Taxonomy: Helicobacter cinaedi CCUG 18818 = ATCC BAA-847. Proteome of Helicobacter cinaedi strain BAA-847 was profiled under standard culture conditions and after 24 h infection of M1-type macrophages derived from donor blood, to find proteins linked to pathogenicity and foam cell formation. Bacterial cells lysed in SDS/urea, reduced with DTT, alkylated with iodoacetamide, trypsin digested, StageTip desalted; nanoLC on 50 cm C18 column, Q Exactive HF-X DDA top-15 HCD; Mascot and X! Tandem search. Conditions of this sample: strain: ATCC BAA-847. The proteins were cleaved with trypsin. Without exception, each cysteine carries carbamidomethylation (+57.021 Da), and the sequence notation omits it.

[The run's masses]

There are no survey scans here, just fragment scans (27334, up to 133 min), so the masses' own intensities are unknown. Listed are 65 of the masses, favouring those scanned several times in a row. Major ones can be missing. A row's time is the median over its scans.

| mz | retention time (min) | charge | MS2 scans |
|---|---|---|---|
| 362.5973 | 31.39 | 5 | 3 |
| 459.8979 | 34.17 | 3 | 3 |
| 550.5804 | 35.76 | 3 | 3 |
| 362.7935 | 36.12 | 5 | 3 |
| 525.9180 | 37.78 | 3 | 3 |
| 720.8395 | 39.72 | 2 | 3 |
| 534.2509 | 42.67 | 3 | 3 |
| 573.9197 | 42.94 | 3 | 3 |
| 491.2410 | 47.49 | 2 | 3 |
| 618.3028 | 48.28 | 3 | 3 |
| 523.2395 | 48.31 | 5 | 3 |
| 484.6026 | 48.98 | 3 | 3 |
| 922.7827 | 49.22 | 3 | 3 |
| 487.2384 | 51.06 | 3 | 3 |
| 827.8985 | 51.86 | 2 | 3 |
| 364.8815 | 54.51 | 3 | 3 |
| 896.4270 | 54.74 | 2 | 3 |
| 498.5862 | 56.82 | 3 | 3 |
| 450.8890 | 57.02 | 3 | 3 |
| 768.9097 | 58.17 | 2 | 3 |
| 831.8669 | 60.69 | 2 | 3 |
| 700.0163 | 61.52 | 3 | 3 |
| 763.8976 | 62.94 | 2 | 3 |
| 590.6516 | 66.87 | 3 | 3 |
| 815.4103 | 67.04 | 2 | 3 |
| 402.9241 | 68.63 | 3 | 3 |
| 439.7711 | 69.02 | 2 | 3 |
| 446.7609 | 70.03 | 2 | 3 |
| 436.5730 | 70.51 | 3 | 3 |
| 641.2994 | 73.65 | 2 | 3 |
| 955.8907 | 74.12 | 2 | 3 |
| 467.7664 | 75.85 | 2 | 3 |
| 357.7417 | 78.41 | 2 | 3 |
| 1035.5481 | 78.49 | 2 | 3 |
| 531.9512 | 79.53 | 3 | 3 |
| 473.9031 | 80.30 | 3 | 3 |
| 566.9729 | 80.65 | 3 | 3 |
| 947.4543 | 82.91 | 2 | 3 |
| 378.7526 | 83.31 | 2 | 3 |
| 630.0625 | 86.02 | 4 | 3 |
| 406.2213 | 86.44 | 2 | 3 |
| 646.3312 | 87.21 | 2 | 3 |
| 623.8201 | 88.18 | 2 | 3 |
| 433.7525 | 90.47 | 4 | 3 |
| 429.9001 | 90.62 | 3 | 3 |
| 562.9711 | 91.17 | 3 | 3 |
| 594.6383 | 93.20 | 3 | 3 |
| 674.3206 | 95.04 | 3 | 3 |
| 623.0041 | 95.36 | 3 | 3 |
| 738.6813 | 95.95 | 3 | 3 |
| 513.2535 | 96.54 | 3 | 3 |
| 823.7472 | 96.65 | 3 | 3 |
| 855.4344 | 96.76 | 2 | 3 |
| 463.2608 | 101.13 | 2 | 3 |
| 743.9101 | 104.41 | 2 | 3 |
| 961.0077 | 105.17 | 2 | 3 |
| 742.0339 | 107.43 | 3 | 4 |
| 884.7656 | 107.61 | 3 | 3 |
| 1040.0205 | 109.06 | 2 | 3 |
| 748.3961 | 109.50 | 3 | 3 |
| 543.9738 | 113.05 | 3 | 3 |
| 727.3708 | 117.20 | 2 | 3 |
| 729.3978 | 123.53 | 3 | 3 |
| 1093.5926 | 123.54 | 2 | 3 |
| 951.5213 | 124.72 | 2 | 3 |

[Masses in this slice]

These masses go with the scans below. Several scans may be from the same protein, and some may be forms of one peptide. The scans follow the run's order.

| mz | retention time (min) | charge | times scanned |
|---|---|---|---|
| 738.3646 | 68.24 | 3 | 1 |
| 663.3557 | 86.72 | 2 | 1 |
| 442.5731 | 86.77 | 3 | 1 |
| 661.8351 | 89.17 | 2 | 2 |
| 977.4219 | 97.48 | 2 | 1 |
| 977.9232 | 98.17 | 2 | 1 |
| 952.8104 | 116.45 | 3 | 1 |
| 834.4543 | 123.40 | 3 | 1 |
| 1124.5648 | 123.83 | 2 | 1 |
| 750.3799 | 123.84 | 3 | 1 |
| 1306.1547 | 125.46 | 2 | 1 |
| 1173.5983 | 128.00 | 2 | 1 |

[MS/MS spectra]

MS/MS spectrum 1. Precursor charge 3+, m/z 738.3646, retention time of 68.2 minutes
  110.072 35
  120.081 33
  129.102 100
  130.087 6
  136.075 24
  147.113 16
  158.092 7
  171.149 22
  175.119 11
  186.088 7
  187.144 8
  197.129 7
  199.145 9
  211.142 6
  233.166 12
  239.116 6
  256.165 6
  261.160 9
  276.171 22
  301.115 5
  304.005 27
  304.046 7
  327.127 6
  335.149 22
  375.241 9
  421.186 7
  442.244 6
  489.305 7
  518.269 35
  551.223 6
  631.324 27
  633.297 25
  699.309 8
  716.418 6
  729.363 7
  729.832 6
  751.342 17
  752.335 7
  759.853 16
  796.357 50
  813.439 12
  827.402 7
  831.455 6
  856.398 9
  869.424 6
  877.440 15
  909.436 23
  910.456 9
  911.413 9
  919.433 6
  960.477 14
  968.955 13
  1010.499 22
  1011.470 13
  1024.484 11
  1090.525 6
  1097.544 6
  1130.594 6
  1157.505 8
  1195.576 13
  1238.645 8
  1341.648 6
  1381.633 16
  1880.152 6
Best candidate: unassigned

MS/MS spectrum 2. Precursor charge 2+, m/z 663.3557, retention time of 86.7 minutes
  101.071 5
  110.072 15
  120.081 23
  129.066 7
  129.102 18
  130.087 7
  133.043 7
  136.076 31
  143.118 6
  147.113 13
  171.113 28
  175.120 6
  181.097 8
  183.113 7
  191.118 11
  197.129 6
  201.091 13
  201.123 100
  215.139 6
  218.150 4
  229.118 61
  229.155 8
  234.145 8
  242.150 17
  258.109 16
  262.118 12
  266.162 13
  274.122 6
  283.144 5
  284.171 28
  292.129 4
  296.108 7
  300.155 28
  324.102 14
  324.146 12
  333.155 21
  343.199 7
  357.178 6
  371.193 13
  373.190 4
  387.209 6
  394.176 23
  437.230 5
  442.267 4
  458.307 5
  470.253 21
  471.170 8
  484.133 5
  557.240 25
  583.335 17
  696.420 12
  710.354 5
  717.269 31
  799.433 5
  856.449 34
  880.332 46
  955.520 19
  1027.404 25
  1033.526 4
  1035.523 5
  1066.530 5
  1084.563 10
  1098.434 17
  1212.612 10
Best candidate: LGAEVCILWHK [99%]
Source protein: Phosphoribosylformylglycinamidine synthase subunit PurQ (purQ, A0AAI8MJ63)
Fragment assignments: 110.072 = imm H, 129.102 = y1-H2O+, 130.087 = y1-NH3+, 133.043 = imm C(cam), 143.118 = a2+, 147.113 = y1+, 171.113 = b2+, 242.150 = b3+, 258.109 = internal-GAE, 266.162 = y2-H2O+, 284.171 = y2+, 343.199 = a4+, 357.178 = internal-GAEV, 371.193 = b4+, 373.190 = internal-VCI, 387.209 = internal-CIL, 437.230 = internal-LWH, 583.335 = y4+, 696.420 = y5+, 955.520 = y7+, 1084.563 = y8+, 1212.612 = y10+
Probably co-isolated: DLAFYCYCSK/2 at m/z 663.78, with 229.118 = b2+, 234.145 = y2+, 300.155 = b3+, 394.176 = y3+, 557.240 = y4+, 717.269 = y5+, 880.332 = y6+, 1027.404 = y7+, 1098.434 = y8+

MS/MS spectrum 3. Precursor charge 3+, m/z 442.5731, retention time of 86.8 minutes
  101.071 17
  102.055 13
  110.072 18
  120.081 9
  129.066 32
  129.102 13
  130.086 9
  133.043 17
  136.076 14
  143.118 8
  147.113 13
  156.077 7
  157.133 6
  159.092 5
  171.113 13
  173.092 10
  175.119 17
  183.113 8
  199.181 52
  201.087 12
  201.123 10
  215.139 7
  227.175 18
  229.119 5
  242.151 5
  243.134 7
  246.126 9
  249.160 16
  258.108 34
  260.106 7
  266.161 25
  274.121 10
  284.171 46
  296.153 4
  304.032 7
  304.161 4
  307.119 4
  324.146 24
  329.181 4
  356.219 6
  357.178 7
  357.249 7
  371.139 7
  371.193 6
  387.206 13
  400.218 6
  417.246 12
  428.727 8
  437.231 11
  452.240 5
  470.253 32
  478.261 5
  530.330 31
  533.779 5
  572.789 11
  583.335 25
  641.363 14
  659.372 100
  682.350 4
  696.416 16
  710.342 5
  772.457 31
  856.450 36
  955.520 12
The same neutral mass as scan 2, at another charge and at about the same time. The peaks in common include that scan's b2+, b3+, b4+, y1+, y2+, y4+, y5+ and y7+.
Best candidate: LGAEVCILWHK [99%]
Source protein: Phosphoribosylformylglycinamidine synthase subunit PurQ (purQ, A0AAI8MJ63)
Fragment assignments: 102.055 = imm E, 110.072 = imm H, 129.102 = y1-H2O+, 130.086 = y1-NH3+, 133.043 = imm C(cam), 143.118 = a2+, 147.113 = y1+, 159.092 = imm W, 171.113 = b2+, 242.151 = b3+, 258.108 = internal-GAE, 266.161 = y2-H2O+, 284.171 = y2+, 357.178 = internal-GAEV, 371.193 = b4+, 387.206 = internal-CIL, 428.727 = y6++, 437.231 = internal-LWH, 452.240 = y3-H2O+, 470.253 = b5+, 478.261 = y7++, 533.779 = y8-H2O++, 583.335 = y4+, 696.416 = y5+, 856.450 = b8+, 955.520 = y7+
Probably co-isolated: LLEILER/2 at m/z 443.27, with 175.119 = y1+, 227.175 = b2+, 304.161 = y2+, 356.219 = b3+, 417.246 = y3+, 530.330 = y4+, 659.372 = y5+, 772.457 = y6+

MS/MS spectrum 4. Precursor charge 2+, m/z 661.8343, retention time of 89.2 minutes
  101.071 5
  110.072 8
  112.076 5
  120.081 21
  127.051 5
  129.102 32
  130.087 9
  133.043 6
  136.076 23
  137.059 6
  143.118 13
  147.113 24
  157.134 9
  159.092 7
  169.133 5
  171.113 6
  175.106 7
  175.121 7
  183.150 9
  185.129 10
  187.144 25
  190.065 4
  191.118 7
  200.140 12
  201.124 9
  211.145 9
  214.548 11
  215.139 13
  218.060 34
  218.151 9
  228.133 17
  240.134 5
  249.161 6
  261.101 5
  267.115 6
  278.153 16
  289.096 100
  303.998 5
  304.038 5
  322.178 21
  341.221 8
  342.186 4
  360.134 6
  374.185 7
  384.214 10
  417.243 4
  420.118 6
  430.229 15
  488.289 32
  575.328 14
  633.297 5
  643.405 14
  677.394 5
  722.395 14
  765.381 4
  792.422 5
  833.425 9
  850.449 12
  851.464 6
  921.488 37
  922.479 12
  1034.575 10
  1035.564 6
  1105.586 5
Best candidate: CGAIAQFSPIMK [99%]
Source protein: Phosphoribosylformylglycinamidine synthase subunit PurQ (purQ, A0AAI8MJ63)
Fragment assignments: 101.071 = imm Q, 120.081 = imm F, 129.102 = y1-H2O+, 130.087 = y1-NH3+, 133.043 = a1+, 147.113 = y1+, 157.134 = internal-AI-CO, 183.150 = internal-PI-CO, 185.129 = internal-AI, 190.065 = a2+, 211.145 = internal-PI, 218.060 = b2+, 261.101 = a3+, 278.153 = y2+, 289.096 = b3+, 342.186 = internal-PIM, 488.289 = y4+, 575.328 = y5+, 722.395 = y6+, 833.425 = y7-NH3+, 850.449 = y7+, 921.488 = y8+, 1034.575 = y9+

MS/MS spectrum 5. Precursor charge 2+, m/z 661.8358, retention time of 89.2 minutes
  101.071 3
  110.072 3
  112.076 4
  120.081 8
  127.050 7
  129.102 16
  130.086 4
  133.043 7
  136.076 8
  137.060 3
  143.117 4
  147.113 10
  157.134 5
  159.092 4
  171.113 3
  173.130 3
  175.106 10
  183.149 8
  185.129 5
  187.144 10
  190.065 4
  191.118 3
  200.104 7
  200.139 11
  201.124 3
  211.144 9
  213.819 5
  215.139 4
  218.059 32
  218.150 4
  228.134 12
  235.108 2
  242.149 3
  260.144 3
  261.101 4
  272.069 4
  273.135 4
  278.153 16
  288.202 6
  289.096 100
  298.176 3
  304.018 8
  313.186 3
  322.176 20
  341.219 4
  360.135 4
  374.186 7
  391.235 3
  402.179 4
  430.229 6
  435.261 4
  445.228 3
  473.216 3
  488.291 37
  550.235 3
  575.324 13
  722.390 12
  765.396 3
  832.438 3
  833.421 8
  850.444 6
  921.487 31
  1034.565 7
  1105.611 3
Same precursor as scan 4 and at about the same time. The peaks in common include that scan's y1+, y2+, y4+, y5+, y6+, y7+, y8+ and y9+.
Best candidate: CGAIAQFSPIMK [99%]
Source protein: Phosphoribosylformylglycinamidine synthase subunit PurQ (purQ, A0AAI8MJ63)
Fragment assignments: 101.071 = imm Q, 120.081 = imm F, 129.102 = y1-H2O+, 130.086 = y1-NH3+, 133.043 = a1+, 147.113 = y1+, 157.134 = internal-AI-CO, 183.149 = internal-PI-CO, 185.129 = internal-AI, 190.065 = a2+, 200.104 = internal-AQ, 211.144 = internal-PI, 218.059 = b2+, 235.108 = internal-FS, 242.149 = internal-GAI, 260.144 = y2-H2O+, 261.101 = a3+, 278.153 = y2+, 289.096 = b3+, 298.176 = internal-SPI, 313.186 = internal-IAQ, 374.186 = a4+, 391.235 = y3+, 402.179 = b4+, 473.216 = b5+, 488.291 = y4+, 575.324 = y5+, 722.390 = y6+, 832.438 = y7-H2O+, 833.421 = y7-NH3+, 850.444 = y7+, 921.487 = y8+, 1034.565 = y9+, 1105.611 = y10+

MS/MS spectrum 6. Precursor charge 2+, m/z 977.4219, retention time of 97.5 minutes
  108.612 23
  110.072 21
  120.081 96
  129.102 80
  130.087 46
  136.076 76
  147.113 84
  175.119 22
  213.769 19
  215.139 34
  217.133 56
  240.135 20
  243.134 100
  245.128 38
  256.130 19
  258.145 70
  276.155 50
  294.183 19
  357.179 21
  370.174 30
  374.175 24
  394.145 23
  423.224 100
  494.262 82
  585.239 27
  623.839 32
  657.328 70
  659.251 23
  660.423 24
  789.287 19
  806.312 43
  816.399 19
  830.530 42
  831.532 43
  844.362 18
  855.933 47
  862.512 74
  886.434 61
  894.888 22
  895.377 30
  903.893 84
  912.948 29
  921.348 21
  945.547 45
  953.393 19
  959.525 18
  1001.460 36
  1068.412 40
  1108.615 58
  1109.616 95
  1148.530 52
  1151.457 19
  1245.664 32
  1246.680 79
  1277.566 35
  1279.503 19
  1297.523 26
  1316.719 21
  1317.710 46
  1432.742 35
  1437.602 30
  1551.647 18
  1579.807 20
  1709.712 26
Best candidate: FPGTNCEFDTQYAFEK [99%]
Source protein: Phosphoribosylformylglycinamidine synthase subunit PurQ (purQ, A0AAI8MJ63)
Fragment assignments: 120.081 = imm F, 129.102 = y1-H2O+, 130.087 = y1-NH3+, 136.076 = imm Y, 147.113 = y1+, 217.133 = a2+, 245.128 = b2+, 256.130 = internal-PGT, 258.145 = y2-H2O+, 276.155 = y2+, 370.174 = internal-PGTN, 423.224 = y3+, 494.262 = y4+, 657.328 = y5+, 659.251 = internal-PGTNCE, 789.287 = b7-NH3+, 806.312 = b7+, 886.434 = y7+, 894.888 = y15-H2O++, 895.377 = y15-NH3++, 903.893 = y15++, 953.393 = b8+, 1001.460 = y8+, 1068.412 = b9+, 1148.530 = y9+, 1151.457 = b10-H2O+, 1277.566 = y10+, 1279.503 = b11-H2O+, 1297.523 = b11+, 1437.602 = y11+, 1551.647 = y12+, 1709.712 = y14+
Probably co-isolated: IEMFDAHYDAVRPIFK/2 at m/z 976.49, with 243.134 = b2+, 294.183 = y2+, 374.175 = b3+, 660.423 = y5+, 830.530 = y7+, 844.362 = b7+, 1108.615 = y9+, 1316.719 = y11+

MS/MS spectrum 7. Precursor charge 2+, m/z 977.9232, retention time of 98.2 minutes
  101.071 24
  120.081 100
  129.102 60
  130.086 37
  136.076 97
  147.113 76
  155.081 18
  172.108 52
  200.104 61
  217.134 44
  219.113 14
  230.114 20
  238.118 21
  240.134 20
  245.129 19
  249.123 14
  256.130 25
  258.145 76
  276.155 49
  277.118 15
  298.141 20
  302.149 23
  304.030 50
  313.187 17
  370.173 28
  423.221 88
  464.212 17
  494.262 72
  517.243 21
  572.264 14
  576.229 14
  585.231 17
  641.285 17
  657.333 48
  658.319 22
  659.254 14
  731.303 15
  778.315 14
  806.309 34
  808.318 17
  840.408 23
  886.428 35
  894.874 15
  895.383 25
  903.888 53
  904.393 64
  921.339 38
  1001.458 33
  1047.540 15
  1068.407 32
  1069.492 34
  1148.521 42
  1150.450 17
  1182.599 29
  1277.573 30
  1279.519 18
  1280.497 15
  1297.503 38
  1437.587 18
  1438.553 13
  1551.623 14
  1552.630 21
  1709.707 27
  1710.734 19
Best candidate: FPGTNCEFDTQYAFEK at M+1 [99%]
Source protein: Phosphoribosylformylglycinamidine synthase subunit PurQ (purQ, A0AAI8MJ63)
Fragment assignments: 101.071 = imm Q, 120.081 = imm F, 129.102 = y1-H2O+, 130.086 = y1-NH3+, 136.076 = imm Y, 147.113 = y1+, 155.081 = internal-PG, 217.134 = a2+, 219.113 = internal-AF, 230.114 = internal-TQ, 238.118 = internal-PGT-H2O, 245.129 = b2+, 249.123 = internal-EF-CO, 256.130 = internal-PGT, 258.145 = y2-H2O+, 276.155 = y2+, 277.118 = internal-EF, 302.149 = b3+, 370.173 = internal-PGTN, 423.221 = y3+, 464.212 = internal-TQYA, 494.262 = y4+, 517.243 = b5+, 657.333 = y5+, 659.254 = b6-H2O+, 778.315 = a7+, 806.309 = b7+, 886.428 = y7+, 894.874 = y15-H2O++, 895.383 = y15-NH3++, 903.888 = y15++, 904.393 = y15++ isotope, 1001.458 = y8+, 1068.407 = b9+, 1148.521 = y9+, 1277.573 = y10+, 1279.519 = b11-H2O+, 1280.497 = b11-NH3+, 1297.503 = b11+, 1437.587 = y11+, 1551.623 = y12+, 1552.630 = y12+ isotope, 1709.707 = y14+

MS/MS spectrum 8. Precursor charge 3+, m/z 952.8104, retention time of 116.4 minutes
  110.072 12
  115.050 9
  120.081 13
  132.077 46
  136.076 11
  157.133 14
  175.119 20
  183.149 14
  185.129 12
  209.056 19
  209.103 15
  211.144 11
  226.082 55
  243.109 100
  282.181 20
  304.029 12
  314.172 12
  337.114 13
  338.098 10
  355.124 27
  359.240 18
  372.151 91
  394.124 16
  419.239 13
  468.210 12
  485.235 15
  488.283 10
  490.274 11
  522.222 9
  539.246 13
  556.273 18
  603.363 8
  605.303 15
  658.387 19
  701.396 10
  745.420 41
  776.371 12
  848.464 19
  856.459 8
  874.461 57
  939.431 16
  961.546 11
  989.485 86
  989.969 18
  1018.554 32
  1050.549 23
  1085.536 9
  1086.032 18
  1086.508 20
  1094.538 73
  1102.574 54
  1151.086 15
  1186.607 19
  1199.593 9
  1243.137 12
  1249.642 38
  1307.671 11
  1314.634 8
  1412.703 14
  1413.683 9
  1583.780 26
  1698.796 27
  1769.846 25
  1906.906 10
Best candidate: NQEIALPIAHADGNYFIDESGLEALR [99%]
Source protein: Phosphoribosylformylglycinamidine synthase subunit PurQ (purQ, A0AAI8MJ63)
Fragment assignments: 110.072 = imm H, 120.081 = imm F, 136.076 = imm Y, 157.133 = internal-IA-CO, 175.119 = y1+, 183.149 = internal-LP-CO, 185.129 = internal-IA, 209.103 = internal-AH, 211.144 = internal-LP, 226.082 = b2-NH3+, 243.109 = b2+, 282.181 = internal-ALP, 314.172 = internal-EIA, 355.124 = b3-NH3+, 359.240 = y3+, 372.151 = b3+, 419.239 = internal-PIAH, 468.210 = b4-NH3+, 485.235 = b4+, 488.283 = y4+, 490.274 = internal-PIAHA, 539.246 = b5-NH3+, 556.273 = b5+, 605.303 = internal-PIAHAD, 658.387 = y6+, 745.420 = y7+, 856.459 = y8-H2O+, 874.461 = y8+, 989.485 = y9+, 1086.032 = y20-NH3++, 1094.538 = y20++, 1102.574 = y10+, 1151.086 = y21++, 1186.607 = y22++, 1243.137 = y23++, 1249.642 = y11+, 1307.671 = y24++, 1412.703 = y12+, 1583.780 = y14+, 1698.796 = y15+, 1769.846 = y16+, 1906.906 = y17+

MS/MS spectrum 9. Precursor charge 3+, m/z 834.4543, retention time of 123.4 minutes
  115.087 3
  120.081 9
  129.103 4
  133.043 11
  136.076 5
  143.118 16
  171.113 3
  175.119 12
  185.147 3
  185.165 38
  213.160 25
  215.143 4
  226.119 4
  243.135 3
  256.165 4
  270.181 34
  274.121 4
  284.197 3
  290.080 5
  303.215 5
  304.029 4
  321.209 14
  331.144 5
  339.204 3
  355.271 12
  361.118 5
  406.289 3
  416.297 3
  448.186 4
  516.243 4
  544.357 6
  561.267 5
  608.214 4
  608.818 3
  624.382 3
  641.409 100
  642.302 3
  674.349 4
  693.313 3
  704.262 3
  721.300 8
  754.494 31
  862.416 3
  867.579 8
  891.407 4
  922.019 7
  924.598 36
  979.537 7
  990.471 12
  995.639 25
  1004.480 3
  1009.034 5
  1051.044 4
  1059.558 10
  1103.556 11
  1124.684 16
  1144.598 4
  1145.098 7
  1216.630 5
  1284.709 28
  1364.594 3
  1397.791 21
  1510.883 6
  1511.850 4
Best candidate: VLGICN[Deamidated]GFQILCEAGLLPGALKR at M+1 [90%]
Source protein: Phosphoribosylformylglycinamidine synthase subunit PurQ (purQ, A0AAI8MJ63)
Fragment assignments: 120.081 = imm F, 133.043 = imm C(cam), 143.118 = internal-LG-CO, 171.113 = internal-LG, 175.119 = y1+, 185.165 = a2+, 213.160 = b2+, 226.119 = internal-PGA, 270.181 = b3+, 274.121 = internal-IC, 284.197 = internal-LGI, 290.080 = internal-CE, 303.215 = y2+, 321.209 = y6++, 331.144 = internal-GIC, 339.204 = internal-LPGA, 361.118 = internal-CEA, 416.297 = y3+, 448.186 = internal-N[Deamidated]GFQ, 544.357 = y5+, 624.382 = y6-NH3+, 641.409 = y6+, 754.494 = y7+, 862.416 = b8+, 867.579 = y8+, 922.019 = y17++, 924.598 = y9+, 979.537 = y18++, 990.471 = b9+, 995.639 = y10+, 1051.044 = y19-NH3++, 1059.558 = y19++, 1103.556 = b10+, 1124.684 = y11+, 1144.598 = y21++, 1145.098 = y21++ isotope, 1216.630 = b11+, 1284.709 = y12+, 1397.791 = y13+, 1510.883 = y14+

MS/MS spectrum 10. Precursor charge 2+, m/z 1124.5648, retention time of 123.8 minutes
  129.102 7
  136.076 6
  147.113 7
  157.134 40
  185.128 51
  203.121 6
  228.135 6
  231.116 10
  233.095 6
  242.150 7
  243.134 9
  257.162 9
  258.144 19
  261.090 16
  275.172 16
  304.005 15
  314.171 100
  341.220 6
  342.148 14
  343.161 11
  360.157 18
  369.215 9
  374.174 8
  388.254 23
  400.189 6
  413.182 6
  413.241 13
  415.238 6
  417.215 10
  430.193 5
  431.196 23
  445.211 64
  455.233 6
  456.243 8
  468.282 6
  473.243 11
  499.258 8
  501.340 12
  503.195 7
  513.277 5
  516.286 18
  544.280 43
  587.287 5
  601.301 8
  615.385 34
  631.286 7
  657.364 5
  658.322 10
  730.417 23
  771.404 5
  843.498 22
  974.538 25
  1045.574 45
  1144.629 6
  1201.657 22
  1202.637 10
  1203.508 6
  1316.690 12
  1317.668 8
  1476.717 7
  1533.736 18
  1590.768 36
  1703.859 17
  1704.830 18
Best candidate: AIEMVLGGCDGVAMLDNLLQK at M+1 [99%]
Source protein: Phosphoribosylformylglycinamidine synthase subunit PurQ (purQ, A0AAI8MJ63)
Fragment assignments: 129.102 = y1-H2O+, 147.113 = y1+, 157.134 = a2+, 185.128 = b2+, 203.121 = internal-MV-CO, 228.135 = internal-NL, 231.116 = internal-MV, 233.095 = internal-EM-CO, 242.150 = internal-LQ, 243.134 = internal-IE, 257.162 = y2-H2O+, 258.144 = y2-NH3+, 261.090 = internal-EM, 275.172 = y2+, 314.171 = b3+, 341.220 = internal-NLL, 342.148 = internal-EMV-H2O, 343.161 = internal-LDN, 360.157 = internal-EMV, 374.174 = internal-IEM, 388.254 = y3+, 415.238 = internal-VAML, 417.215 = a4+, 431.196 = internal-AMLD, 445.211 = b4+, 456.243 = internal-LDNL, 473.243 = internal-IEMV, 501.340 = y4+, 516.286 = a5+, 544.280 = b5+, 615.385 = y5+, 657.364 = b6+, 730.417 = y6+, 771.404 = b8+, 843.498 = y7+, 974.538 = y8+, 1045.574 = y9+, 1144.629 = y10+, 1201.657 = y11+, 1316.690 = y12+, 1476.717 = y13+, 1533.736 = y14+, 1590.768 = y15+, 1703.859 = y16+

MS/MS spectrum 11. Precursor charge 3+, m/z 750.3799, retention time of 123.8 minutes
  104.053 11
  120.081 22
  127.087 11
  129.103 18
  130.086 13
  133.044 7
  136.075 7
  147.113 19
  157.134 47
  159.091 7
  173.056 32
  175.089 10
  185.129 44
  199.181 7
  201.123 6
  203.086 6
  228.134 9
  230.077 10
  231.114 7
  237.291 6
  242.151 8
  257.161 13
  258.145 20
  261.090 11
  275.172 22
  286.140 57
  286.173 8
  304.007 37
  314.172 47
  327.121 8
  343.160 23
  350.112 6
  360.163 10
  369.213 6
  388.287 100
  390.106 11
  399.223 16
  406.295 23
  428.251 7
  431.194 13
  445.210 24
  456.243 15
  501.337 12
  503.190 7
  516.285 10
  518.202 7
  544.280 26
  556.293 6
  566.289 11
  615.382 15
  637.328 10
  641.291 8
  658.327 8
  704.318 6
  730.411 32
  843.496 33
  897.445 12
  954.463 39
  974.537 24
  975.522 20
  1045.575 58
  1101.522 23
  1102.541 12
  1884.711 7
Best candidate: AIEMVLGGCDGVAMLDNLLQK at M+2 [99%]
Source protein: Phosphoribosylformylglycinamidine synthase subunit PurQ (purQ, A0AAI8MJ63)
Fragment assignments: 104.053 = imm M, 129.103 = y1-H2O+, 130.086 = y1-NH3+, 133.044 = imm C(cam), 147.113 = y1+, 157.134 = a2+, 185.129 = b2+, 228.134 = internal-LGG, 257.161 = y2-H2O+, 258.145 = y2-NH3+, 275.172 = y2+, 286.173 = a3+, 314.172 = b3+, 343.160 = internal-LDN, 360.163 = internal-EMV, 390.106 = internal-GGCD, 431.194 = internal-AMLD, 445.210 = b4+, 456.243 = internal-LDNL, 501.337 = y4+, 516.285 = a5+, 544.280 = b5+, 615.382 = y5+, 730.411 = y6+, 843.496 = y7+, 974.537 = y8+, 1045.575 = y9+

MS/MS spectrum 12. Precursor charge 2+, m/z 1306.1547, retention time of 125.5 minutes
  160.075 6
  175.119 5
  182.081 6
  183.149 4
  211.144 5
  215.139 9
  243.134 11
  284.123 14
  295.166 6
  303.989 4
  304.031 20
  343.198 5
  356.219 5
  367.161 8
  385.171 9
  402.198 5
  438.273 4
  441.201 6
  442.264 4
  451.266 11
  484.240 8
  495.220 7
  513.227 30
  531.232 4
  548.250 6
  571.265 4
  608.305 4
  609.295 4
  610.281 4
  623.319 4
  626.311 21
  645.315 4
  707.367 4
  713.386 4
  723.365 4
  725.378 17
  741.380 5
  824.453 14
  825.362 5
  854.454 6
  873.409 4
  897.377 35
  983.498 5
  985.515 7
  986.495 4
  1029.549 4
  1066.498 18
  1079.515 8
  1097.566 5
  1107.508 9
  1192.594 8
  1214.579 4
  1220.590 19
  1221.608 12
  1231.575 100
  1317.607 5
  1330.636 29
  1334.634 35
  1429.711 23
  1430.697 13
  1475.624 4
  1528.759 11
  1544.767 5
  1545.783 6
Best candidate: QSEIPADTQLVVVPGGFSYGDYLR [90%]
Source protein: Phosphoribosylformylglycinamidine synthase subunit PurQ (purQ, A0AAI8MJ63)
Fragment assignments: 175.119 = y1+, 284.123 = internal-PAD, 343.198 = internal-TQL, 385.171 = internal-PADT, 441.201 = b4-NH3+, 442.264 = internal-TQLV, 451.266 = y3+, 513.227 = internal-PADTQ, 608.305 = b6-H2O+, 609.295 = b6-NH3+, 623.319 = y5+, 626.311 = b6+, 825.362 = b8-NH3+, 873.409 = y7+, 1066.498 = b10-NH3+, 1231.575 = y11+, 1330.636 = y12+, 1429.711 = y13+

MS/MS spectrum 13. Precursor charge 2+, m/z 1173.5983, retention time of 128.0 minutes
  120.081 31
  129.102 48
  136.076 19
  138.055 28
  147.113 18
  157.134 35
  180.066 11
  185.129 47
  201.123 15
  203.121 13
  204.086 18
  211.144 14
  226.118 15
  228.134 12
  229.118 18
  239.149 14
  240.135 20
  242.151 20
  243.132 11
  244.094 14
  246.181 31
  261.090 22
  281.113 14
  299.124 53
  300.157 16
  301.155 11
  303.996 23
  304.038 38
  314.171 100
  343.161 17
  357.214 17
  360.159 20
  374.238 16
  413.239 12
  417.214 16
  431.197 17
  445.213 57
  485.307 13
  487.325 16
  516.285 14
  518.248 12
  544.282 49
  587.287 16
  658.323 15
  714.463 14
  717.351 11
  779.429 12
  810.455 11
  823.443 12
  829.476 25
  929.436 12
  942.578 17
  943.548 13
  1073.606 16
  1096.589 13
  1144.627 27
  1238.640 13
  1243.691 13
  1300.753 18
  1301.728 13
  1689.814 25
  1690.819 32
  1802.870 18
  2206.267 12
Best candidate: AIEMVLGGCDGVAMLDNLLQKV [99%]
Source protein: Phosphoribosylformylglycinamidine synthase subunit PurQ (purQ, A0AAI8MJ63)
Fragment assignments: 157.134 = a2+, 185.129 = b2+, 228.134 = internal-LGG, 246.181 = y2+, 314.171 = b3+, 343.161 = internal-LDN, 357.214 = y3-NH3+, 360.159 = internal-EMV, 374.238 = y3+, 431.197 = internal-AMLD, 445.213 = b4+, 487.325 = y4+, 516.285 = a5+, 544.282 = b5+, 714.463 = y6+, 829.476 = y7+, 942.578 = y8+, 1073.606 = y9+, 1144.627 = y10+, 1243.691 = y11+, 1300.753 = y12+, 1689.814 = y16+, 1690.819 = y16+ isotope

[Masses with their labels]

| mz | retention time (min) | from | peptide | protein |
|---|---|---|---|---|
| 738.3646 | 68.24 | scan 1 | unlabelled | - |
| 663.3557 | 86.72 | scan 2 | LGAEVCILWHK | purQ |
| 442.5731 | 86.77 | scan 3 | LGAEVCILWHK | purQ |
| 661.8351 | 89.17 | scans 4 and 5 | CGAIAQFSPIMK | purQ |
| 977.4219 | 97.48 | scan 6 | FPGTNCEFDTQYAFEK | purQ |
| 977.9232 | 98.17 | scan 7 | FPGTNCEFDTQYAFEK at M+1 | purQ |
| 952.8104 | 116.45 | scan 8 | NQEIALPIAHADGNYFIDESGLEALR | purQ |
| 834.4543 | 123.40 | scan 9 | VLGICN[Deamidated]GFQILCEAGLLPGALKR at M+1 | purQ |
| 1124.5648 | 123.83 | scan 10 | AIEMVLGGCDGVAMLDNLLQK at M+1 | purQ |
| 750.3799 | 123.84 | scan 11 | AIEMVLGGCDGVAMLDNLLQK at M+2 | purQ |
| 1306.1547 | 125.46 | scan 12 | QSEIPADTQLVVVPGGFSYGDYLR | purQ |
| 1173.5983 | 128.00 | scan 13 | AIEMVLGGCDGVAMLDNLLQKV | purQ |

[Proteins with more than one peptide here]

- Scans 2, 3, 4, 5, 6, 7, 8, 9, 10, 11, 12 and 13: 8 peptides of Phosphoribosylformylglycinamidine synthase subunit PurQ (purQ, A0AAI8MJ63). These scans cover residues 8-70, 82-104, 133-158 and 198-219 of its 219 residues.